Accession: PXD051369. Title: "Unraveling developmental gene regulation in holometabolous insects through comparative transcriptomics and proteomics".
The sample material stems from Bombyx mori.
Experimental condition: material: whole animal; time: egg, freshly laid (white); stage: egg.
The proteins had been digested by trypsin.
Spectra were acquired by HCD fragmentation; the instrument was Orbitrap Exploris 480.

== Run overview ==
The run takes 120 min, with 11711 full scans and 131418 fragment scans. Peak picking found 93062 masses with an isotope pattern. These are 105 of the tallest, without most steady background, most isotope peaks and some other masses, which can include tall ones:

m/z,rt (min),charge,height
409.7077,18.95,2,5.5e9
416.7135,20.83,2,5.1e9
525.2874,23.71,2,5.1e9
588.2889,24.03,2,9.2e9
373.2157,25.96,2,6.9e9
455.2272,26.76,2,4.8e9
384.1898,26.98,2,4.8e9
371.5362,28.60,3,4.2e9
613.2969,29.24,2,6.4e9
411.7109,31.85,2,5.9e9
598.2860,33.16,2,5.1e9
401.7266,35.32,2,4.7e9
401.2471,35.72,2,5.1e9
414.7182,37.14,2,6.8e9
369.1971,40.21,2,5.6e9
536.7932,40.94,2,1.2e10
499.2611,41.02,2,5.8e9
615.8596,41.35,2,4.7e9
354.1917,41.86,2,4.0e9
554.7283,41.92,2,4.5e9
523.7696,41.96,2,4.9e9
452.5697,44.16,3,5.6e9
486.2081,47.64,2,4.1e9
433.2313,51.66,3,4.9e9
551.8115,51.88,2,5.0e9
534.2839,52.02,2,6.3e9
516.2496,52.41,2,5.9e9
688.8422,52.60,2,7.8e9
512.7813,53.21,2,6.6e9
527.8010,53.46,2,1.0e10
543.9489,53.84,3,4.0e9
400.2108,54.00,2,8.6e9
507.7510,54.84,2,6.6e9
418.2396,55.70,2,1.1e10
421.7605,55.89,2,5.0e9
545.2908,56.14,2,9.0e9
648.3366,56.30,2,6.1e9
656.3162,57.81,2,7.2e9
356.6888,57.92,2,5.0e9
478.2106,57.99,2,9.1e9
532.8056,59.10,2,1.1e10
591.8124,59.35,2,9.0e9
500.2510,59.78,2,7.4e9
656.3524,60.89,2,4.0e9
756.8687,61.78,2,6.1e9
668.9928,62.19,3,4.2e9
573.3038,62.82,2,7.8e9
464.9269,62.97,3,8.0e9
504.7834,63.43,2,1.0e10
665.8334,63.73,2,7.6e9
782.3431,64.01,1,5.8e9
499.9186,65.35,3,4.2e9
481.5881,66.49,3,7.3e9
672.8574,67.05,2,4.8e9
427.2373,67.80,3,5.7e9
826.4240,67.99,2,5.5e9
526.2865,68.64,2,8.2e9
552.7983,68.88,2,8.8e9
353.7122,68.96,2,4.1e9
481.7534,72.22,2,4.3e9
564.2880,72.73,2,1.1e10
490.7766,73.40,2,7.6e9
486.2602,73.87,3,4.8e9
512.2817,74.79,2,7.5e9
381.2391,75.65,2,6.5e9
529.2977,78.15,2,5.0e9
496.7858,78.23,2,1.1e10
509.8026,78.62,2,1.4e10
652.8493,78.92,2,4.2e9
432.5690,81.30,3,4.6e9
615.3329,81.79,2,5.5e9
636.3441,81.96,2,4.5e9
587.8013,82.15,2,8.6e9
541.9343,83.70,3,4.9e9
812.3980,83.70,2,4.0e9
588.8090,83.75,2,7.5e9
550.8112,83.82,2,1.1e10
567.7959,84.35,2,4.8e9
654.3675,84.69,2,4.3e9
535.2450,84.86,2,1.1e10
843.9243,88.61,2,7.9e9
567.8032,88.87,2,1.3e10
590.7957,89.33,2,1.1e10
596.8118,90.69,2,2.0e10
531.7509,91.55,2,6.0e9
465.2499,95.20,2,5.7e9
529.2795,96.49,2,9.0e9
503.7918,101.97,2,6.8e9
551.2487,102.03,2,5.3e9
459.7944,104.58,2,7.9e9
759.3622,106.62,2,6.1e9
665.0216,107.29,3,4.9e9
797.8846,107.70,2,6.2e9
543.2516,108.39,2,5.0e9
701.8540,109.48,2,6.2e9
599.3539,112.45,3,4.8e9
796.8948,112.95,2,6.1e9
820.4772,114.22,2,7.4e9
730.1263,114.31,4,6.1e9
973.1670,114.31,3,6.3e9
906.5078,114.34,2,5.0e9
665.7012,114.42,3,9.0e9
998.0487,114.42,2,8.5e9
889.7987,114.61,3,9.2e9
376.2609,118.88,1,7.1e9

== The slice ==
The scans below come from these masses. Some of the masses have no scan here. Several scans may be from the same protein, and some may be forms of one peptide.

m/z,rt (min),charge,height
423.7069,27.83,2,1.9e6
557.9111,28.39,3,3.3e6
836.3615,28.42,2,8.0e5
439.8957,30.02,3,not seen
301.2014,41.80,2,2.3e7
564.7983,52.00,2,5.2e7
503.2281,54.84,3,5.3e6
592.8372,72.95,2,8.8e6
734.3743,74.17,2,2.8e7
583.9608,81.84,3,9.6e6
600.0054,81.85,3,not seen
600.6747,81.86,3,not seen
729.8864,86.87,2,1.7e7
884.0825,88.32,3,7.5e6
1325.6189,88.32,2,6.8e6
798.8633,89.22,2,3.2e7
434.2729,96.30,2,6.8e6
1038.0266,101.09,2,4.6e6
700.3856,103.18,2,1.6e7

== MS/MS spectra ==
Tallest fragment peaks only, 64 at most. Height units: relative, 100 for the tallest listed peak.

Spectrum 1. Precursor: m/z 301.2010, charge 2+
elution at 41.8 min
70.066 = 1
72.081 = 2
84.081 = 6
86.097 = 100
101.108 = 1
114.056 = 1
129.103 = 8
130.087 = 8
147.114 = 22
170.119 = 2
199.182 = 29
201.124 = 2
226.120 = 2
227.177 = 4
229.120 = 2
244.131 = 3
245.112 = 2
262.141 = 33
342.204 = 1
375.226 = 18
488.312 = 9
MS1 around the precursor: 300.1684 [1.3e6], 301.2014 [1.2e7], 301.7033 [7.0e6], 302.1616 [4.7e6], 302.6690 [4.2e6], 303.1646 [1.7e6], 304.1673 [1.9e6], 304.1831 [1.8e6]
Peaks accounted for: no ion series assigned
Potential peptides: no peptide assigned

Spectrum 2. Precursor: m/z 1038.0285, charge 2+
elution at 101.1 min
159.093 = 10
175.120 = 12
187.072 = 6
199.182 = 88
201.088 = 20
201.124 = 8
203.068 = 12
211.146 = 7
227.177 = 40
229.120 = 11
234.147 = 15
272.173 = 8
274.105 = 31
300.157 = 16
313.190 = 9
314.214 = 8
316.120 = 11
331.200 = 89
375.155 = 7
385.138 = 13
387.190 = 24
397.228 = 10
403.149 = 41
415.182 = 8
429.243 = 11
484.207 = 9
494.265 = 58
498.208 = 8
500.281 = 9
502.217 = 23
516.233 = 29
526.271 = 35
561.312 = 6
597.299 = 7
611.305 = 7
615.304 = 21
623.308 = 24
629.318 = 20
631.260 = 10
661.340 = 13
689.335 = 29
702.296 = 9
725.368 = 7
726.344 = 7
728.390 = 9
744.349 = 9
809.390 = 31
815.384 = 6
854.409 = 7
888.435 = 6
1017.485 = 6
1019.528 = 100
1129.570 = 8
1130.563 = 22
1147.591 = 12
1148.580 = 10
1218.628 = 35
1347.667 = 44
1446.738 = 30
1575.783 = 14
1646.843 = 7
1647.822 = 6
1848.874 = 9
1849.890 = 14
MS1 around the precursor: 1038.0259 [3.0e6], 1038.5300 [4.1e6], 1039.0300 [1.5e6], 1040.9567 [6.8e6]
Peaks accounted for: y2 +SK at 234.147, y3 +P at 331.200, y4 +Y at 494.265, y5 +E at 623.308, y6 +W at 809.390, y8 +PL at 1019.528, y9 +Q at 1147.591, y10 +A at 1218.628, y11 +E at 1347.667, y12 +V at 1446.738, y13 +E at 1575.783, y16 +SDA at 1848.874, b2 +LI at 227.177, b6 at 629.318, b7 +V at 728.390, y3-H2O at 313.190, y9-H2O at 1129.570, y9-NH3 at 1130.563, b6-H2O at 611.305, a2 at 199.182, int DA at 187.072, int AE at 201.088, int IS at 201.124, int SD at 203.068, int PL at 211.146, int EV at 229.120, int SDA at 274.105, int AEV at 300.157, int ISDA at 387.190, int PLW at 397.228, int SDAE at 403.149, int PLWE at 526.271, int PLWEY at 689.335, imm. W at 159.093, y16 M+1 at 1849.890
Potential peptides:
  LISDAEVEAQPLWEYPSK (0.99)
Protein: Protein arginine N-methyltransferase domain-containing protein (A0A8R2APN2)

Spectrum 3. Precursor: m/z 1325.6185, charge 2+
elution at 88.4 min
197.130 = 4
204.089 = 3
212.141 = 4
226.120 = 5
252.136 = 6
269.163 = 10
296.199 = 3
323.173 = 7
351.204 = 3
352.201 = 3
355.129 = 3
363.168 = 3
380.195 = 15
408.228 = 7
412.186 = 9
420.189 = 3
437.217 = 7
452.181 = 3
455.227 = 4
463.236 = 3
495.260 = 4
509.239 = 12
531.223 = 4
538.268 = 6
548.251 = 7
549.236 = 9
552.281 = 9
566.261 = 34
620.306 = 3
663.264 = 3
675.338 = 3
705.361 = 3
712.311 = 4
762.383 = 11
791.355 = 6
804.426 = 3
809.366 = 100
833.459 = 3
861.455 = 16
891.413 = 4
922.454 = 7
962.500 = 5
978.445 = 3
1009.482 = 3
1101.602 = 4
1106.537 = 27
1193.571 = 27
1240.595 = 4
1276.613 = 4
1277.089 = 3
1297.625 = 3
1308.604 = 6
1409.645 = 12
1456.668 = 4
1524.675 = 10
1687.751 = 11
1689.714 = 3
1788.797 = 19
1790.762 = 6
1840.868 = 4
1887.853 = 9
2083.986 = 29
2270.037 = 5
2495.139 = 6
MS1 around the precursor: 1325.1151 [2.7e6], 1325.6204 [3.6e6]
Peaks accounted for: y3 +GFK at 351.204, y4 +G at 408.228, y5 +S at 495.260, y6 +G at 552.281, y7 +C[+57.0215] at 712.311, y8 +P at 809.366, y9 +L at 922.454, y10 +S at 1009.482, y11 +P at 1106.537, y12 +S at 1193.571, y13 +D at 1308.604, y14 +T at 1409.645, y15 +D at 1524.675, y16 +Y at 1687.751, y17 +T at 1788.797, y18 +V at 1887.853, y20 +PV at 2083.986, y22 +GE at 2270.037, y24 +PQ at 2495.139, b3 +GPP at 252.136, b4 +Q at 380.195, b5 +G at 437.217, b6 +E at 566.261, b8 +PV at 762.383, b9 +V at 861.455, b10 +T at 962.500, b12 +YD at 1240.595, b14 +TD at 1456.668, b18 at 1840.868, y8-H2O at 791.355, b4-NH3 at 363.168, b5-NH3 at 420.189, b6-H2O at 548.251, b6-NH3 at 549.236, a4 at 352.201, a6 at 538.268, a9 at 833.459, int PV at 197.130, int PQ at 226.120, int PVV at 296.199, int PPQ at 323.173, int PQGE at 412.186, int PPQGE at 509.239, int PVVTYD at 675.338
Potential peptides:
  GPPQGEPVVTYDTDSPSLPC[+57.0215]GSGGFK isolated at M+1 (0.99)
Protein: Follicle cell protein 3C-1 (A0A8R1WIT2)

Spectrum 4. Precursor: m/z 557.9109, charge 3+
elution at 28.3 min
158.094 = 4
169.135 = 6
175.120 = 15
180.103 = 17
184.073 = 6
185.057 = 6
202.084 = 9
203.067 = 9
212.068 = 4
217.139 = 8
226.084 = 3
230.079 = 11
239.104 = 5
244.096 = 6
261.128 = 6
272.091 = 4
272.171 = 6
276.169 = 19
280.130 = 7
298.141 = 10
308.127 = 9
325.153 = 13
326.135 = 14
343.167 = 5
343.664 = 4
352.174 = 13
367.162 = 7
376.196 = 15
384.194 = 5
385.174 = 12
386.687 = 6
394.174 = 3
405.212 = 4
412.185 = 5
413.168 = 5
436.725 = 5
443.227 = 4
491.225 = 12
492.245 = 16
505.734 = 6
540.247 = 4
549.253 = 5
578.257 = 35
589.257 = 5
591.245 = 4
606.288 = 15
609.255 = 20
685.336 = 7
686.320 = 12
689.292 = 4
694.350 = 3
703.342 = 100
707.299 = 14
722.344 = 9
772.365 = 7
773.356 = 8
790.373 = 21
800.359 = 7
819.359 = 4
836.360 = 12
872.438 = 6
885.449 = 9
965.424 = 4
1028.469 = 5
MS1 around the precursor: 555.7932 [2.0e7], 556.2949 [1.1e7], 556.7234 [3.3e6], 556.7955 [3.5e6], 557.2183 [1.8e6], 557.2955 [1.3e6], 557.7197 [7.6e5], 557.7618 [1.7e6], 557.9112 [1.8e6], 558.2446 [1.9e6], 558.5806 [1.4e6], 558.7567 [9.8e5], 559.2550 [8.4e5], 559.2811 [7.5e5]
Peaks accounted for: y1 +R at 175.120, y3 +SN at 376.196, y4 +D at 491.225, y5 +S at 578.257, y6 +E at 707.299, b5 at 609.255, b6 +I at 722.344, b8 +NE at 965.424, y1-NH3 at 158.094, y6-H2O at 689.292, b4-NH3++ at 239.104, b7-NH3 at 819.359, prec++ at 836.360
Potential peptides:
  KYDSDINEESDSNR (0.99)
Protein: Kinesin light chain (A0A8R2R4F0)

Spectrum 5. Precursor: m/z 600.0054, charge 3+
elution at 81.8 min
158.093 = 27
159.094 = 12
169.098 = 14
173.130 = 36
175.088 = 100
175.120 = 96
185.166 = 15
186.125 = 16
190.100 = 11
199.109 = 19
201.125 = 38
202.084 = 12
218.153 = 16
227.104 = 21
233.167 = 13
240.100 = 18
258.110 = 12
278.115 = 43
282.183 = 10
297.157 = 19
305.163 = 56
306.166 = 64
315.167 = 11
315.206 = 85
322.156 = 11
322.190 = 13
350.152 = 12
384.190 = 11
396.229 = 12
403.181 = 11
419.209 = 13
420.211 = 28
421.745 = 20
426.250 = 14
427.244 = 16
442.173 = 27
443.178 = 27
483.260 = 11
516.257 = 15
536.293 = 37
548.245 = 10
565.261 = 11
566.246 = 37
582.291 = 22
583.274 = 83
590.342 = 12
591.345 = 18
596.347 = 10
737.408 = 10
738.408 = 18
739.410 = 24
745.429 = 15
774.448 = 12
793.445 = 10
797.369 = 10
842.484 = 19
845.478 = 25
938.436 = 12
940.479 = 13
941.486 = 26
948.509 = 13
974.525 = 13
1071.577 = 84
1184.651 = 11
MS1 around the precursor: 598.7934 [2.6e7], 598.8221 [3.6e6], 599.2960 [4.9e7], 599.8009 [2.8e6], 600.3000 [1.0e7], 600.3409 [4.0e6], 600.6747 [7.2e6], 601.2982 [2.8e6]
Peaks accounted for: y7 at 774.448, y8 +A at 845.478, y9 +E at 974.525, y10 +P at 1071.577, y10++ at 536.293, y11 +I at 1184.651, b2 +LS at 201.125, b3 +N at 315.167, b3-H2O at 297.157, b4-H2O at 396.229, b6-H2O at 596.347, a2 at 173.130
Potential peptides:
  LSNVTVIPEAGDDVLKK (0.90)
Protein: Protein arginine N-methyltransferase domain-containing protein (A0A8R2APN2)

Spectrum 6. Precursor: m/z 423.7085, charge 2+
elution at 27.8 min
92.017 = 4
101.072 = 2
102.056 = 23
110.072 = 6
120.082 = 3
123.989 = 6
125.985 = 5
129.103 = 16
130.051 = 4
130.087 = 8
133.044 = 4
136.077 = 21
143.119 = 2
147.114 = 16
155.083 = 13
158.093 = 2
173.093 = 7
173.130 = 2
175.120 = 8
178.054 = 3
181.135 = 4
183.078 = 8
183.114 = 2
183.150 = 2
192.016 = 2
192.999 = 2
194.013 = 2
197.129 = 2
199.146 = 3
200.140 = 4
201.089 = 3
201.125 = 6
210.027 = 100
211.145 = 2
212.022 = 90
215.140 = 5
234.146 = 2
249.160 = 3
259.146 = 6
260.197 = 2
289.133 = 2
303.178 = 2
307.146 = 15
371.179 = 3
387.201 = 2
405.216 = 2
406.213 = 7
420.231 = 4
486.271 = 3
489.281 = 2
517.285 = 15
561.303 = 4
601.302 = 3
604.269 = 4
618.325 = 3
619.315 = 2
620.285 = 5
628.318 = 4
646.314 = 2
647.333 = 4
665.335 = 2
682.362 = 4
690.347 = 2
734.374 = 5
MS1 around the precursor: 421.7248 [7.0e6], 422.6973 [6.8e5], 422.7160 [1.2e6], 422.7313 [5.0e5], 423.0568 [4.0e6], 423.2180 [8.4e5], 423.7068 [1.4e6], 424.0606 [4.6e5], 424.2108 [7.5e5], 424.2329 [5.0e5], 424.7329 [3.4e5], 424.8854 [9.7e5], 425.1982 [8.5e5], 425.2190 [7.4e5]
Peaks accounted for: y1 +K at 147.114, y2 +C[+57.0215] at 307.146, y3 +L at 420.231, y4 +P at 517.285, y4++ at 259.146, b2 +EA at 201.089, y1-H2O at 129.103, y1-NH3 at 130.087, y2-H2O at 289.133, y5-H2O at 628.318, b2-H2O at 183.078, a1 at 102.056, a2 at 173.093, int PLC[+57.0215] at 371.179, imm. C(cam) at 133.044
Potential peptides:
  EAEPLC[+57.0215]K (0.99)
Protein: Kinesin light chain (A0A8R2R4F0)

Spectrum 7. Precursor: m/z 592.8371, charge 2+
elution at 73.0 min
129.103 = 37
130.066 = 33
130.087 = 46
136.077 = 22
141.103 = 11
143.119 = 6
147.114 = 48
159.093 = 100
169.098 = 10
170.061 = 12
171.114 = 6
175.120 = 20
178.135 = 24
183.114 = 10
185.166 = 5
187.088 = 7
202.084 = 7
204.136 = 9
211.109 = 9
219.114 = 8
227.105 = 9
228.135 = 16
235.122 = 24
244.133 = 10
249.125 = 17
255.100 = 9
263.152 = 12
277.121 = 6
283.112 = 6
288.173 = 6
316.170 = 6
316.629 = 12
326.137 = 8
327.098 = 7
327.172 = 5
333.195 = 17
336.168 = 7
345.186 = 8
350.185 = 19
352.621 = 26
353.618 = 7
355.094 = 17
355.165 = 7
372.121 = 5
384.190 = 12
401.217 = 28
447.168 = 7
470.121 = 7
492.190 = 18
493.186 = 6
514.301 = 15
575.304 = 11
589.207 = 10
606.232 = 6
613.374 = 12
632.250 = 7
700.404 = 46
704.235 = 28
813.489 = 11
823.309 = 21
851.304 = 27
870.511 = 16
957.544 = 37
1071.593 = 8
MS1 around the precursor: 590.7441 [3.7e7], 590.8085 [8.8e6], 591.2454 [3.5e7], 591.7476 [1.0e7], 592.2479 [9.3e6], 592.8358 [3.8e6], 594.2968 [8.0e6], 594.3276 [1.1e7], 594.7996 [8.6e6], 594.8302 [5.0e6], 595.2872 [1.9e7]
Peaks accounted for: y1 +R at 175.120, y3 +PE at 401.217, y4 +I at 514.301, y5 +V at 613.374, y6 +S at 700.404, y7 +L at 813.489, y8 +G at 870.511, y9 +S at 957.544, y10 +N at 1071.593, b2 +LN at 228.135, y3-NH3 at 384.190, b2-NH3 at 211.109, b4-NH3 at 355.165
Potential peptides:
  LNSGLSVIPER (0.99)
Protein: Protein arginine N-methyltransferase domain-containing protein (A0A8R2APN2)

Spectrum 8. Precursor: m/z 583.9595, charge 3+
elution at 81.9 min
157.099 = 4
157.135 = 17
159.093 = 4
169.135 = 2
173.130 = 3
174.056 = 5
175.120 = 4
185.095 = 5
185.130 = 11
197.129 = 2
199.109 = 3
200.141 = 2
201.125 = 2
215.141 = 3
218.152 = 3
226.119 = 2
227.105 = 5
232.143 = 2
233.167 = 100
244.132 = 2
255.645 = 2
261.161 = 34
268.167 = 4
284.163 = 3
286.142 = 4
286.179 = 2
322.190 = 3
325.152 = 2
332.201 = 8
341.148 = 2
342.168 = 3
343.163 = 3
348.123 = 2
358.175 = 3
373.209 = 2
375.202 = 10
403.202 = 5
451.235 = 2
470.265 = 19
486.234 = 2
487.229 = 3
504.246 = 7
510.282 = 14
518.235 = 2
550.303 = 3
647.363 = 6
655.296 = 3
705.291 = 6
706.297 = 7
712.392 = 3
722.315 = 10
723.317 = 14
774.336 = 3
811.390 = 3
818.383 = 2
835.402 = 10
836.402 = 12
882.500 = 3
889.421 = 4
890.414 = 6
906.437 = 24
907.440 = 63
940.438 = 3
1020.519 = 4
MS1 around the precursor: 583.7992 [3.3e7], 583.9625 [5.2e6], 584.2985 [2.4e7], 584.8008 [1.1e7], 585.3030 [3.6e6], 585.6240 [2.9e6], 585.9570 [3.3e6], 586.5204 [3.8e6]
Peaks accounted for: y1 +R at 175.120, y4 +PHT at 510.282, y4++ at 255.645, y6 +WD at 811.390, y7 +E at 940.438, b2 +SP at 185.095, b3 +V at 284.163, a2 at 157.099, imm. W at 159.093
Potential peptides:
  SPVLGENIEWDPHTR (0.90)
Protein: Protein arginine N-methyltransferase domain-containing protein (A0A8R2APN2)

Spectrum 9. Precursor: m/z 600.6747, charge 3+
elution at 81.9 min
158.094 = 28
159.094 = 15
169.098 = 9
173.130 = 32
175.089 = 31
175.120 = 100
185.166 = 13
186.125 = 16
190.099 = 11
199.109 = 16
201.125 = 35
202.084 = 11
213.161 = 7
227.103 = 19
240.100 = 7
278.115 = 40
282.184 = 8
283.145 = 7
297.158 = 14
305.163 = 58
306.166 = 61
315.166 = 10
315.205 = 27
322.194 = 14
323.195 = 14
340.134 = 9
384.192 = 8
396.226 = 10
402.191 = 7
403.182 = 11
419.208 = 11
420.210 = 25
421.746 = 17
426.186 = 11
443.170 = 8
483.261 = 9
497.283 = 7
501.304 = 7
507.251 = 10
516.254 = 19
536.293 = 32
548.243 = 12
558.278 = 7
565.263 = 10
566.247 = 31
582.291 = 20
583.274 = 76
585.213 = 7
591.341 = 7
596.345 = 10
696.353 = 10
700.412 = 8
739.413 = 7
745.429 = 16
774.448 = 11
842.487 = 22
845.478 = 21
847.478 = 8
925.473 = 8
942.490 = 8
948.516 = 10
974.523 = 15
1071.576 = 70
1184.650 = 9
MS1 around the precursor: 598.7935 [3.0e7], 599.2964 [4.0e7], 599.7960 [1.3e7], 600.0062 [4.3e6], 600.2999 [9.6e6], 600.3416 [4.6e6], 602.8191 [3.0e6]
Peaks accounted for: y7 at 774.448, y8 +A at 845.478, y9 +E at 974.523, y10 +P at 1071.576, y10++ at 536.293, y11 +I at 1184.650, b2 +LS at 201.125, b3 +N at 315.166, b3-H2O at 297.158, b4-H2O at 396.226, b5-H2O at 497.283, b6-H2O at 596.345, a2 at 173.130
Potential peptides:
  LSNVTVIPEAGDDVLKK isolated at M+2 (0.90)
Protein: Protein arginine N-methyltransferase domain-containing protein (A0A8R2APN2)

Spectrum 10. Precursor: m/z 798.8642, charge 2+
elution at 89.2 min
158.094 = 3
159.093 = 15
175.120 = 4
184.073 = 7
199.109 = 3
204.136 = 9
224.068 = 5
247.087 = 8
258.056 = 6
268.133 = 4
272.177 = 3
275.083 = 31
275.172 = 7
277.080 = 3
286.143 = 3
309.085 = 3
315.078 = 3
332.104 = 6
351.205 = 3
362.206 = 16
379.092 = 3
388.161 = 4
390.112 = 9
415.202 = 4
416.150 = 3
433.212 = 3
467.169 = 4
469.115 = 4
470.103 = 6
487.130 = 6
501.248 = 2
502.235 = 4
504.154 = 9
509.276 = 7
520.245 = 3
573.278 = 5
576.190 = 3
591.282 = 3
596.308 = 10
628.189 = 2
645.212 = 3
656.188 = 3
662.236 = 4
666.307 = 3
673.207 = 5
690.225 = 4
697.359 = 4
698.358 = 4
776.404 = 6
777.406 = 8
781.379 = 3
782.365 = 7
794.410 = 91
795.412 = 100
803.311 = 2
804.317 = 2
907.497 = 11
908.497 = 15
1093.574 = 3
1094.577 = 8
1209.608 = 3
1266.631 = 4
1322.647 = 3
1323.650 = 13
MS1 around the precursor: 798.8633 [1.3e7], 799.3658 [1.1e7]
Peaks accounted for: y2 +GK at 204.136, y3 +A at 275.172, y4 +S at 362.206, y5 +F at 509.276, y6 +S at 596.308, y7 +T at 697.359, y8 +P at 794.410, y9 +I at 907.497, y10 +W at 1093.574, y13 +GGD at 1322.647, b2 +NC[+57.0215] at 275.083, b3 +G at 332.104, b5 +GD at 504.154, y8-H2O at 776.404, b2-NH3 at 258.056, b3-NH3 at 315.078, b5-NH3 at 487.130, b6-NH3 at 673.207, a2 at 247.087, int PT at 199.109, int PTS-H2O at 268.133, int PTS at 286.143, int C[+57.0215]GGD at 390.112, int DWI at 415.202, int PTSF at 433.212, int PTSFS at 520.245, int PTSFSA at 591.282, imm. W at 159.093
Potential peptides:
  NC[+57.0215]GGDWIPTSFSAGK (0.99)
Protein: Follicle cell protein 3C-1 (A0A8R1WIT2)

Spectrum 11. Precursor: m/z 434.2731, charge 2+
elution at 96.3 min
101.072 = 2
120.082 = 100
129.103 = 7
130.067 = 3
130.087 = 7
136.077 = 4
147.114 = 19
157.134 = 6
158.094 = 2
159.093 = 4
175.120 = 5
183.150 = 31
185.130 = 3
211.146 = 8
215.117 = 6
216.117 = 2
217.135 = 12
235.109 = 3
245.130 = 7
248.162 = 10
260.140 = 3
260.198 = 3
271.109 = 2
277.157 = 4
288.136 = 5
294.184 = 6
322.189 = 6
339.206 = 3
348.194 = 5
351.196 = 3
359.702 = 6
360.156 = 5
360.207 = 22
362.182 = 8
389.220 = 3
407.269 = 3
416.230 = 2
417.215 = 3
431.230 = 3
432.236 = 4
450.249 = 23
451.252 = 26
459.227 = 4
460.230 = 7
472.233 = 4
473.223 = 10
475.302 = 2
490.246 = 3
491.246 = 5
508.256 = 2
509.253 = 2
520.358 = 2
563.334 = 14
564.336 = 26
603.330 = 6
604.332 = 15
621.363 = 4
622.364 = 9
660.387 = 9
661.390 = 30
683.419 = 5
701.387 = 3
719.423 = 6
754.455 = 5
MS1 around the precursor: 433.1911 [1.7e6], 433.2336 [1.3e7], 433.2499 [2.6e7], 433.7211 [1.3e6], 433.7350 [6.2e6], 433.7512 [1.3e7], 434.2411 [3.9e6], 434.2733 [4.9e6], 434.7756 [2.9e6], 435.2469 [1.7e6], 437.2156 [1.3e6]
Peaks accounted for: y1 +K at 147.114, y2 +F at 294.184, y3 +L at 407.269, y4 +L at 520.358, y5 +Y at 683.419, y6 +A at 754.455, b2 +IA at 185.130, b3 +Y at 348.194, y1-H2O at 129.103, y1-NH3 at 130.087, y2-NH3 at 277.157, a2 at 157.134, imm. F at 120.082, imm. Y at 136.077
Potential peptides:
  IAYLLFK (0.99)
Protein: Protein arginine N-methyltransferase domain-containing protein (A0A8R2APN2)

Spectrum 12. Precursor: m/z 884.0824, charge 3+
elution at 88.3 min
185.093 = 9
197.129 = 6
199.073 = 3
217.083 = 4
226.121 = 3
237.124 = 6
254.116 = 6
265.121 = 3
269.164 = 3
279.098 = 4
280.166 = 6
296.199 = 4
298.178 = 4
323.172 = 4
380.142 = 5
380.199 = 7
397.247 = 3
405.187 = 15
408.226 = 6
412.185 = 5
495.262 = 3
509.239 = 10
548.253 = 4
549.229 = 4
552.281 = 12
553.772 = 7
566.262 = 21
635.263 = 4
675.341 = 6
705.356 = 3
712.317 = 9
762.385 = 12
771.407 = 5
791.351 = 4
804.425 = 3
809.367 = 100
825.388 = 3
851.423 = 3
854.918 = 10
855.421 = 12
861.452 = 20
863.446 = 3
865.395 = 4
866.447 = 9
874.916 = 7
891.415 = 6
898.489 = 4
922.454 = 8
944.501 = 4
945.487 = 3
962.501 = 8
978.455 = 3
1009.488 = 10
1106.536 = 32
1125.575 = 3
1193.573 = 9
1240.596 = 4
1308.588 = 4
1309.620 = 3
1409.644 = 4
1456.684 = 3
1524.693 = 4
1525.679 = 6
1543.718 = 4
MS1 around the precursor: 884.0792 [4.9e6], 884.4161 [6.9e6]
Peaks accounted for: y4 at 408.226, y5 +S at 495.262, y6 +G at 552.281, y7 +C[+57.0215] at 712.317, y8 +P at 809.367, y8++ at 405.187, y9 +L at 922.454, y10 +S at 1009.488, y11 +P at 1106.536, y11++ at 553.772, y12 +S at 1193.573, y13 +D at 1308.588, y14 +T at 1409.644, y15 +D at 1524.693, b4 at 380.199, b6 +GE at 566.262, b8 +PV at 762.385, b9 +V at 861.452, b10 +T at 962.501, b11 +Y at 1125.575, b12 +D at 1240.596, b14 +TD at 1456.684, b15 +S at 1543.718, y8-H2O at 791.351, b6-H2O at 548.253, b6-NH3 at 549.229, b10-H2O at 944.501, b10-NH3 at 945.487, b15-H2O at 1525.679, int SP at 185.093, int PV at 197.129, int DT-H2O at 199.073, int DT at 217.083, int PQ at 226.121, int TY-CO at 237.124, int TY at 265.121, int YD at 279.098, int PSL-H2O at 280.166, int PVV at 296.199, int PSL at 298.178, int PPQ at 323.172, int PVVT at 397.247, int PQGE at 412.185, int PPQGE at 509.239, int PVVTYD at 675.341
Potential peptides:
  GPPQGEPVVTYDTDSPSLPC[+57.0215]GSGGFK isolated at M+1 (0.99)
Protein: Follicle cell protein 3C-1 (A0A8R1WIT2)

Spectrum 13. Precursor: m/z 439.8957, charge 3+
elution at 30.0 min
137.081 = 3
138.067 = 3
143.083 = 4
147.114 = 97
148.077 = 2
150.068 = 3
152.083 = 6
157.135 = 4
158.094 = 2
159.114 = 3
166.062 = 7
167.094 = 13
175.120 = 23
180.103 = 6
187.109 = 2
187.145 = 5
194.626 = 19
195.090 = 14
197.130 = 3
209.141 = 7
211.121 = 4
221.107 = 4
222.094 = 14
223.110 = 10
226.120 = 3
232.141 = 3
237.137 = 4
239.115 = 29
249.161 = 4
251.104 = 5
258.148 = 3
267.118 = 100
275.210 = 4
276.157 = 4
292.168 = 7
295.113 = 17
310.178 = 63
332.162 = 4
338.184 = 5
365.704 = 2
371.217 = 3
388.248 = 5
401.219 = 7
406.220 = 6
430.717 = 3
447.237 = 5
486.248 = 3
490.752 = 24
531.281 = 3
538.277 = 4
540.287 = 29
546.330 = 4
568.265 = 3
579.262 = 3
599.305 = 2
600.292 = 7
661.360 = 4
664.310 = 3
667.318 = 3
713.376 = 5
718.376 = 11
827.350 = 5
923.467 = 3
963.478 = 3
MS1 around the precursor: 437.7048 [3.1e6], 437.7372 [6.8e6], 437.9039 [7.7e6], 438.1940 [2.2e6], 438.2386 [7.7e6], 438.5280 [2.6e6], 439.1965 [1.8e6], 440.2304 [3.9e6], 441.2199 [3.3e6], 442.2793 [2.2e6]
Peaks accounted for: y1 +R at 175.120, y3 +GR at 388.248, y3++ at 194.626, y6++ +LND at 365.704, y7++ +Y at 447.237, y8++ +S at 490.752, y9++ +V at 540.287, b2 +TH at 239.115, b3 +V at 338.184, y1-NH3 at 158.094, y3-NH3 at 371.217, y4-NH3 at 486.248, y5-H2O at 599.305, y5-NH3 at 600.292, y6-NH3 at 713.376, y8-NH3 at 963.478, y9-H2O++ at 531.281, b2-H2O at 221.107, a2 at 211.121
Potential peptides:
  THVSYLNDGRR (0.99)
Protein: Protein arginine N-methyltransferase domain-containing protein (A0A8R2APN2)
Likely co-fragmented peptide: LC[+57.0215]SMC[+57.0215]EHPER (3+), giving y3 at 401.219, y4 at 538.277, y5 at 667.318, y6 at 827.350

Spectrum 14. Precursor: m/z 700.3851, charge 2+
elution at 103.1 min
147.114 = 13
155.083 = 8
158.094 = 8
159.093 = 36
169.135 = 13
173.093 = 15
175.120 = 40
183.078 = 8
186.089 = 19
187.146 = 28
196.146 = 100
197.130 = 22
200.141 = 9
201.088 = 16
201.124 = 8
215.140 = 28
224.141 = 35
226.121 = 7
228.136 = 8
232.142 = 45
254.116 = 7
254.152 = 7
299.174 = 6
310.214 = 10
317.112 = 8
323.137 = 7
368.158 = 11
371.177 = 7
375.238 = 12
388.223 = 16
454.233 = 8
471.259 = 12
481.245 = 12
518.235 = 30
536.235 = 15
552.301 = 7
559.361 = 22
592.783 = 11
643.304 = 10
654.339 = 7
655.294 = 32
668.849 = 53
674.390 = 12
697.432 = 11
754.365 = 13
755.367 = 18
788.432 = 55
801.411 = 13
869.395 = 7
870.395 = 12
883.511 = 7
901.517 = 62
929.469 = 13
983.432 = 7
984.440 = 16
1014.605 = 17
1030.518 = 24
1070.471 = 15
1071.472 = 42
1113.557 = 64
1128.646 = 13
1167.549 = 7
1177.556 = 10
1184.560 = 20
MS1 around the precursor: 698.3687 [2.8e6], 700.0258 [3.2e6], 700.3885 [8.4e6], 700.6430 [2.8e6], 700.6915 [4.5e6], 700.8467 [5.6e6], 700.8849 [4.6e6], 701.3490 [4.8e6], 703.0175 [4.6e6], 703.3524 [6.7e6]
Peaks accounted for: y1 +R at 175.120, y3 +SI at 375.238, y5 +AL at 559.361, y6 +D at 674.390, y7 +N at 788.432, y8 +L at 901.517, y9 +L at 1014.605, y10 +N at 1128.646, b2 +EA at 201.088, y1-NH3 at 158.094, y8-H2O at 883.511, b2-H2O at 183.078, b3-H2O at 254.116, b4-H2O at 368.158, b5-H2O at 481.245, a2 at 173.093, int ANL at 299.174
Potential peptides:
  EAANLLNDALSIR (0.99)
Protein: Kinesin light chain (A0A8R2R4F0)

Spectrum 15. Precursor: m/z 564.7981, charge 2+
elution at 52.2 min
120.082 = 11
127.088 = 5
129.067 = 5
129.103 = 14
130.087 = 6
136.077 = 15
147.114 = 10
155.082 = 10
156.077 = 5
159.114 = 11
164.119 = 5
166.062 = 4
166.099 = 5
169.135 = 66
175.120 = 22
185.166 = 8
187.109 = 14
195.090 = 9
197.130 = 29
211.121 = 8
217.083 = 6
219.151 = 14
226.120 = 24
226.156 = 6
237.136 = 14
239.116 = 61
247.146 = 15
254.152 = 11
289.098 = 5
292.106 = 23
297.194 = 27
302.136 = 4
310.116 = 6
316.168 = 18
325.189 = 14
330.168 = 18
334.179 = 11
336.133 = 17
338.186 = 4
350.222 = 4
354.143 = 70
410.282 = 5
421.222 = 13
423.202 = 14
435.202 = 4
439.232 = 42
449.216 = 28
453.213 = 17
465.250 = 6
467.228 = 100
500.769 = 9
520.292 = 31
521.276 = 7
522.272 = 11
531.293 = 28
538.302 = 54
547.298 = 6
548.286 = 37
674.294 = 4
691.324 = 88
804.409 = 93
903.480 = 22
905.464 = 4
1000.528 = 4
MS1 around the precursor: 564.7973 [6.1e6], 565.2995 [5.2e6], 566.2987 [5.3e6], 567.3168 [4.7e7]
Peaks accounted for: y1 +R at 175.120, y5 at 531.293, y6 +C[+57.0215] at 691.324, y7 +I at 804.409, y8 +V at 903.480, y9 +P at 1000.528, y9++ at 500.769, b2 +AG at 129.067, b3 +P at 226.120, b4 +V at 325.189, y6-NH3 at 674.294, a4 at 297.194, int GPV at 254.152, int C[+57.0215]GA at 289.098
Potential peptides:
  AGPVIC[+57.0215]GAVER (0.99)
Protein: Follicle cell protein 3C-1 (A0A8R1WIT2)

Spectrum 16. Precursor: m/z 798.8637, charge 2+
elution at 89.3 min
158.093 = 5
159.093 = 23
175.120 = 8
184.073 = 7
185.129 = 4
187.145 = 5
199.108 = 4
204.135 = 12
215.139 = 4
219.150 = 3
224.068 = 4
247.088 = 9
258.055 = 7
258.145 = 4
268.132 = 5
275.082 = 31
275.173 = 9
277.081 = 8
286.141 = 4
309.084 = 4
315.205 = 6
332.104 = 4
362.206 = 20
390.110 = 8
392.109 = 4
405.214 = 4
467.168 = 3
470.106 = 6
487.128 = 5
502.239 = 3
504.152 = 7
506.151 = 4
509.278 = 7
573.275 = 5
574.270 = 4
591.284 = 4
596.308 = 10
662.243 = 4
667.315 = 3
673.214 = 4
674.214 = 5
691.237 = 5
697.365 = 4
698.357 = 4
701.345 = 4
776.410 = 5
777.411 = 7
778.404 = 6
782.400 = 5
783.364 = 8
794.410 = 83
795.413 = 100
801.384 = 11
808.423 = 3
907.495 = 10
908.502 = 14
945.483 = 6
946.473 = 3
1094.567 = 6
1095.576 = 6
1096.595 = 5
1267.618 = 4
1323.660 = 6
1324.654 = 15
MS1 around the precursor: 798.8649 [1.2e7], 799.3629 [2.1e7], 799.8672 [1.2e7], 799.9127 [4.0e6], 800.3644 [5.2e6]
The same precursor as scan 10 and at about the same time. Shared peaks include that scan's b5, y2, y3, y4, y5, y6, y8 and y9.
Peaks accounted for: y2 +GK at 204.135, y3 +A at 275.173, y4 +S at 362.206, y5 +F at 509.278, y6 +S at 596.308, y8 +PT at 794.410, y9 +I at 907.495, b2 +NC[+57.0215] at 275.082, b3 +G at 332.104, b5 +GD at 504.152, y3-NH3 at 258.145, b2-NH3 at 258.055, b5-NH3 at 487.128, b6-NH3 at 673.214, a2 at 247.088, int PT at 199.108, int PTS-H2O at 268.132, int PTS at 286.141, int C[+57.0215]GGD at 390.110, int PTSFSA at 591.284, imm. W at 159.093
Potential peptides:
  NC[+57.0215]GGDWIPTSFSAGK (0.99)
Protein: Follicle cell protein 3C-1 (A0A8R1WIT2)

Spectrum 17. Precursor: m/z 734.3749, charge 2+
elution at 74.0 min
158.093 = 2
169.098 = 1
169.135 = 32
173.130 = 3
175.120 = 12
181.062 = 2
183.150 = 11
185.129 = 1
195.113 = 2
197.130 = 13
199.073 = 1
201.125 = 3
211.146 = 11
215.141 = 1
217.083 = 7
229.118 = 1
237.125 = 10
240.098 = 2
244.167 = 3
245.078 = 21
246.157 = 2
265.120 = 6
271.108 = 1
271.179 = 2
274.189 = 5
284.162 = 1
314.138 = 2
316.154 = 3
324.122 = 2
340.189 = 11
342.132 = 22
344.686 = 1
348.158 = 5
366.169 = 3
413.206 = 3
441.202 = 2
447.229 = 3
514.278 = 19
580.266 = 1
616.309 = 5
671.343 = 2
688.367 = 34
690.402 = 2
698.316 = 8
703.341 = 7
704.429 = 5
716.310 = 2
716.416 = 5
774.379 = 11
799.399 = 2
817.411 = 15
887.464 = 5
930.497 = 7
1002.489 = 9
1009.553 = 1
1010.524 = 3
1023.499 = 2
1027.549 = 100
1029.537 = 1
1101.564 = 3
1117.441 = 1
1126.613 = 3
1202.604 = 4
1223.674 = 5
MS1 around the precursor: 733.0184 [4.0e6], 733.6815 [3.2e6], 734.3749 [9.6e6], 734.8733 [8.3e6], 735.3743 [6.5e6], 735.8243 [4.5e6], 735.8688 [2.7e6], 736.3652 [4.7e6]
Peaks accounted for: y1 +R at 175.120, y2 +V at 274.189, y6 at 688.367, y6++ at 344.686, y7 +E at 817.411, y8 +L at 930.497, y9 +P at 1027.549, y9++ at 514.278, y10 +V at 1126.613, y11 +P at 1223.674, b2 +DE at 245.078, b3 +P at 342.132, b4 +V at 441.202, y1-NH3 at 158.093, y6-NH3 at 671.343, y7-H2O at 799.399, y9-NH3 at 1010.524, b3-H2O at 324.122, a2 at 217.083, a3 at 314.138, a4 at 413.206, int PV-CO at 169.135, int PL-CO at 183.150, int PV at 197.130, int EV-CO at 201.125, int PL at 211.146, int EV at 229.118, int SEV at 316.154, int PLE at 340.189
Potential peptides:
  DEPVPLEPTSEVR (0.99)
Protein: 40S ribosomal protein S3 (RpS3, Q5UAP2)
Likely co-fragmented peptide: TYTVDIASPSGEAR (2+), giving y2 at 246.157, b2 at 265.120, b3 at 366.169, b5 at 580.266, y6 at 616.309, y7 at 703.341, y8 at 774.379, y9 at 887.464, y10 at 1002.489, y11 at 1101.564, y12 at 1202.604

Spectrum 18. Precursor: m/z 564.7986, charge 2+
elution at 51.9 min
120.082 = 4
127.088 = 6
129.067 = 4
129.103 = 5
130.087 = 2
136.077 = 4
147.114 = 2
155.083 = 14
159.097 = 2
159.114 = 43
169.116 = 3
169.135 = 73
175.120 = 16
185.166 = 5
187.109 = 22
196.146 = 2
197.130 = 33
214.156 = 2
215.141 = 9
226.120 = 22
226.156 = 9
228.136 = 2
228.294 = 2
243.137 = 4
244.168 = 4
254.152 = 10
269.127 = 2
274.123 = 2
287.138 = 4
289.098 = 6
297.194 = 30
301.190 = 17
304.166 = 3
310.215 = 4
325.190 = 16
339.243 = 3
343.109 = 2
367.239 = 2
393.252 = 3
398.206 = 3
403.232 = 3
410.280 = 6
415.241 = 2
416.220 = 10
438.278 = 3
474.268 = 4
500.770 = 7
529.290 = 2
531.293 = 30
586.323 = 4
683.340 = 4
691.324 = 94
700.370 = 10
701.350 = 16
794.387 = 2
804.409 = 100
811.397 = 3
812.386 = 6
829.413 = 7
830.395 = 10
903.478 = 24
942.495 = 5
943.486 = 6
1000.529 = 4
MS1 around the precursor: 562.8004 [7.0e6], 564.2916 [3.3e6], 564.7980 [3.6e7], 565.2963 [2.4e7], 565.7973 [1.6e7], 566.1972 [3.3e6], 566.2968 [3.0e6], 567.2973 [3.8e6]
Same precursor as scan 15 and at about the same time. Shared peaks include that scan's b4, y1, y5, y6, y7, y8, y9 and y9++.
Peaks accounted for: y1 +R at 175.120, y2 +E at 304.166, y3 +V at 403.232, y4 +A at 474.268, y5 +G at 531.293, y6 +C[+57.0215] at 691.324, y7 +I at 804.409, y8 +V at 903.478, y9 +P at 1000.529, y9++ at 500.770, b2 +AG at 129.067, b3 +P at 226.120, b4 +V at 325.190, b5 +I at 438.278, y2-NH3 at 287.138, a4 at 297.194, a5 at 410.280, int GP-CO at 127.088, int GP at 155.083, int PV-CO at 169.135, int PV at 197.130, int GAV at 228.136, int GPV at 254.152, int IC[+57.0215] at 274.123, int C[+57.0215]GA at 289.098, int PVI at 310.215, int GPVI at 367.239
Potential peptides:
  AGPVIC[+57.0215]GAVER (0.99)
Protein: Follicle cell protein 3C-1 (A0A8R1WIT2)

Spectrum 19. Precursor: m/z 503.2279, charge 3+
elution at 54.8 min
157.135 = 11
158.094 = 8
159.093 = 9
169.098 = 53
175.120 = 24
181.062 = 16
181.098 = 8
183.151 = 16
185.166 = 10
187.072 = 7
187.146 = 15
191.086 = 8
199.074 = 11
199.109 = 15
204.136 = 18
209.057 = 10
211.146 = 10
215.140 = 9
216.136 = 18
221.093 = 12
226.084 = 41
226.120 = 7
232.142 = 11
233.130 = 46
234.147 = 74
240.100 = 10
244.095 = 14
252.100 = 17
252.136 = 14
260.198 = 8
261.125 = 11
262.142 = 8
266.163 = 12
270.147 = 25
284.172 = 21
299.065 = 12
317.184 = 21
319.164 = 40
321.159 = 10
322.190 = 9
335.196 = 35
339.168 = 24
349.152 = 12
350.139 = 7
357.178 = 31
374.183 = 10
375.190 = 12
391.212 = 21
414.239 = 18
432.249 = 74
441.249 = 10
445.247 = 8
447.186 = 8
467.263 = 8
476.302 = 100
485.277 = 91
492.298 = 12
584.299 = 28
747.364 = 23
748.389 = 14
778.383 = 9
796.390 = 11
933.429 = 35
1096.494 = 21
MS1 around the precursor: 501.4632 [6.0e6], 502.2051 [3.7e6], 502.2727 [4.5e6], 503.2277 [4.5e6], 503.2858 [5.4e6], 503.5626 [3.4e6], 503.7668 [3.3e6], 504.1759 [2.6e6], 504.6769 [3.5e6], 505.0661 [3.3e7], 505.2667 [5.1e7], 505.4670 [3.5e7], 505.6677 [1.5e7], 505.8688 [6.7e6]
Peaks accounted for: y2 +HK at 284.172, y5 +GGW at 584.299, y6 +Y at 747.364, y6++ at 374.183, y8 +GE at 933.429, y9 +Y at 1096.494, b2 +EN at 244.095, y2-H2O at 266.163, b2-H2O at 226.084, imm. W at 159.093
Potential peptides:
  ENAPYGEYGGWHK (0.99)
Protein: Kinesin light chain (A0A8R2R4F0)

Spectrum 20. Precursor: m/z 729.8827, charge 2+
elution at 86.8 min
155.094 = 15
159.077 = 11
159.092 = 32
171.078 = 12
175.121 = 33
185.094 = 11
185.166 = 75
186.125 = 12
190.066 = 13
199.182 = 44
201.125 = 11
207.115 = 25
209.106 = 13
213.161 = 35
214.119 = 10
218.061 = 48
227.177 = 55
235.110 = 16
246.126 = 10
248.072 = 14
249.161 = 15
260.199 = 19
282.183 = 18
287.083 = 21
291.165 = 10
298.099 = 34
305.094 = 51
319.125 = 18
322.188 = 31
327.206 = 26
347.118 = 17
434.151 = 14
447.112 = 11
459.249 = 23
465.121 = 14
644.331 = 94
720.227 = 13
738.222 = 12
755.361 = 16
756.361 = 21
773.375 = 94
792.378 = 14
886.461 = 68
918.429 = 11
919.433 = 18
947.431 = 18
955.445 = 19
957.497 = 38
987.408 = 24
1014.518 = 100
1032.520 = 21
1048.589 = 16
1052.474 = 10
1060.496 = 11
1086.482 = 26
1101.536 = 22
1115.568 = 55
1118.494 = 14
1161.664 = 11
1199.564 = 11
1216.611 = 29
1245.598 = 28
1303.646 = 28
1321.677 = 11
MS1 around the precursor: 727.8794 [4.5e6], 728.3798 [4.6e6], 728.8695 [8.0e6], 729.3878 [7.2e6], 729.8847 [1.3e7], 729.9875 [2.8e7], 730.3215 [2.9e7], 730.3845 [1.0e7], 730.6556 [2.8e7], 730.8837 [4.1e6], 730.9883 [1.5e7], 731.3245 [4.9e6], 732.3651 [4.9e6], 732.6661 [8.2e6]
Peaks accounted for: y2 +LK at 260.199, y10 at 1161.664, b2 +HC[+57.0215] at 298.099, b8 at 987.408, b9 +V at 1086.482, b10 +I at 1199.564
Potential peptides:
  HC[+57.0215]ISTC[+57.0215]LDVILK (0.90)
Protein: Follicle cell protein 3C-1 (A0A8R1WIT2)
Likely co-fragmented peptide: C[+57.0215]GSC[+57.0215]WSFSTTGALEGQHFR (3+), giving y1 at 175.121, b2 at 218.061, b3 at 305.094, y2 at 322.188, y3 at 459.249, y5 at 644.331, y6 at 773.375, y7 at 886.461, y8 at 957.497, y9 at 1014.518, y10 at 1115.568, y11 at 1216.611, y12 at 1303.646

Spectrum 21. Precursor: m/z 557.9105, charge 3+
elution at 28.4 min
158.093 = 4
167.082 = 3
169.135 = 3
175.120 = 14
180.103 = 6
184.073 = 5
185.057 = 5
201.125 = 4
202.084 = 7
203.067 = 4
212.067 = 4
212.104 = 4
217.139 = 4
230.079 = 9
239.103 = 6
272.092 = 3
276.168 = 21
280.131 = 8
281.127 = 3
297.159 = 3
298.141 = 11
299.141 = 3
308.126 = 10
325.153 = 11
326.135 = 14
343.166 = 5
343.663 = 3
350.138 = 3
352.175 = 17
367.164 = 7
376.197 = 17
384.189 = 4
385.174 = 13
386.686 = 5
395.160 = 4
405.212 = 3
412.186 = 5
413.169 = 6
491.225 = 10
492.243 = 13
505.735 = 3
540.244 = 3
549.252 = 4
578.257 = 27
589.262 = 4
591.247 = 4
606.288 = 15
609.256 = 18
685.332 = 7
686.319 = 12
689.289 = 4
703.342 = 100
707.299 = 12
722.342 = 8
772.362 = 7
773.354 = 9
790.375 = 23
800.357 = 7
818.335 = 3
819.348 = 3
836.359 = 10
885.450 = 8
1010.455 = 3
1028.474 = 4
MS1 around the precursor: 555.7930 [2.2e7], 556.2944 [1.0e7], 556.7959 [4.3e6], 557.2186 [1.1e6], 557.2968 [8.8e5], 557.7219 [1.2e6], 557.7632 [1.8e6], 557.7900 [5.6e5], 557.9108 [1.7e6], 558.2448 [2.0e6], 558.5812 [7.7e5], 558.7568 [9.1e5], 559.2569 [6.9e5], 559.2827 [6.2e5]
Same precursor as scan 4 and at about the same time. The peaks in common include that scan's b5, b6, y1, y3, y4, y5 and y6.
Peaks accounted for: y1 +R at 175.120, y3 +SN at 376.197, y4 +D at 491.225, y5 +S at 578.257, y6 +E at 707.299, b5 at 609.256, b6 +I at 722.342, y1-NH3 at 158.093, y6-H2O at 689.289, y7-H2O at 818.335, b4-NH3++ at 239.103, prec++ at 836.359, int DIN at 343.166
Potential peptides:
  KYDSDINEESDSNR (0.99)
Protein: Kinesin light chain (A0A8R2R4F0)

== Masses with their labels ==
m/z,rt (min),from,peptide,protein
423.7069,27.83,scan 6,EAEPLC[+57.0215]K,Kinesin light chain (A0A8R2R4F0)
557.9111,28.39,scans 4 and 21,KYDSDINEESDSNR,Kinesin light chain (A0A8R2R4F0)
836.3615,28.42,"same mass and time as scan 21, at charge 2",KYDSDINEESDSNR,Kinesin light chain (A0A8R2R4F0)
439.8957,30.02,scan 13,THVSYLNDGRR,Protein arginine N-methyltransferase domain-containing protein (A0A8R2APN2)
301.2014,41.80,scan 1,no label,-
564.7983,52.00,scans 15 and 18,AGPVIC[+57.0215]GAVER,Follicle cell protein 3C-1 (A0A8R1WIT2)
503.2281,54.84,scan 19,ENAPYGEYGGWHK,Kinesin light chain (A0A8R2R4F0)
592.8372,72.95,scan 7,LNSGLSVIPER,Protein arginine N-methyltransferase domain-containing protein (A0A8R2APN2)
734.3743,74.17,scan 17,DEPVPLEPTSEVR,RpS3
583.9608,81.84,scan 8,SPVLGENIEWDPHTR,Protein arginine N-methyltransferase domain-containing protein (A0A8R2APN2)
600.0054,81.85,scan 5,LSNVTVIPEAGDDVLKK,Protein arginine N-methyltransferase domain-containing protein (A0A8R2APN2)
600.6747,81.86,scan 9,LSNVTVIPEAGDDVLKK isolated at M+2,Protein arginine N-methyltransferase domain-containing protein (A0A8R2APN2)
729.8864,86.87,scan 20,HC[+57.0215]ISTC[+57.0215]LDVILK,Follicle cell protein 3C-1 (A0A8R1WIT2)
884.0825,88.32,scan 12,GPPQGEPVVTYDTDSPSLPC[+57.0215]GSGGFK isolated at M+1,Follicle cell protein 3C-1 (A0A8R1WIT2)
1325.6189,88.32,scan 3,GPPQGEPVVTYDTDSPSLPC[+57.0215]GSGGFK isolated at M+1,Follicle cell protein 3C-1 (A0A8R1WIT2)
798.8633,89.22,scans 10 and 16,NC[+57.0215]GGDWIPTSFSAGK,Follicle cell protein 3C-1 (A0A8R1WIT2)
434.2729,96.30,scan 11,IAYLLFK,Protein arginine N-methyltransferase domain-containing protein (A0A8R2APN2)
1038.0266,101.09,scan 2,LISDAEVEAQPLWEYPSK,Protein arginine N-methyltransferase domain-containing protein (A0A8R2APN2)
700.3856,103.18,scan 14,EAANLLNDALSIR,Kinesin light chain (A0A8R2R4F0)

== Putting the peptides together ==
- Scans 2, 5, 7, 8, 9, 11 and 13: 6 peptides of Protein arginine N-methyltransferase domain-containing protein (A0A8R2APN2). These scans cover residues 459-469, 530-546, 568-574, 579-589, 629-646 and 710-724 of its 765 residues.
- Scans 3, 10, 12, 15, 16, 18 and 20: 4 peptides of Follicle cell protein 3C-1 (A0A8R1WIT2). These scans cover residues 71-108, 113-123 and 136-150 of its 162 residues.
- Scans 4, 6, 14, 19 and 21: 4 peptides of Kinesin light chain (A0A8R2R4F0). These scans cover residues 150-163, 275-287, 317-323 and 444-456 of its 562 residues.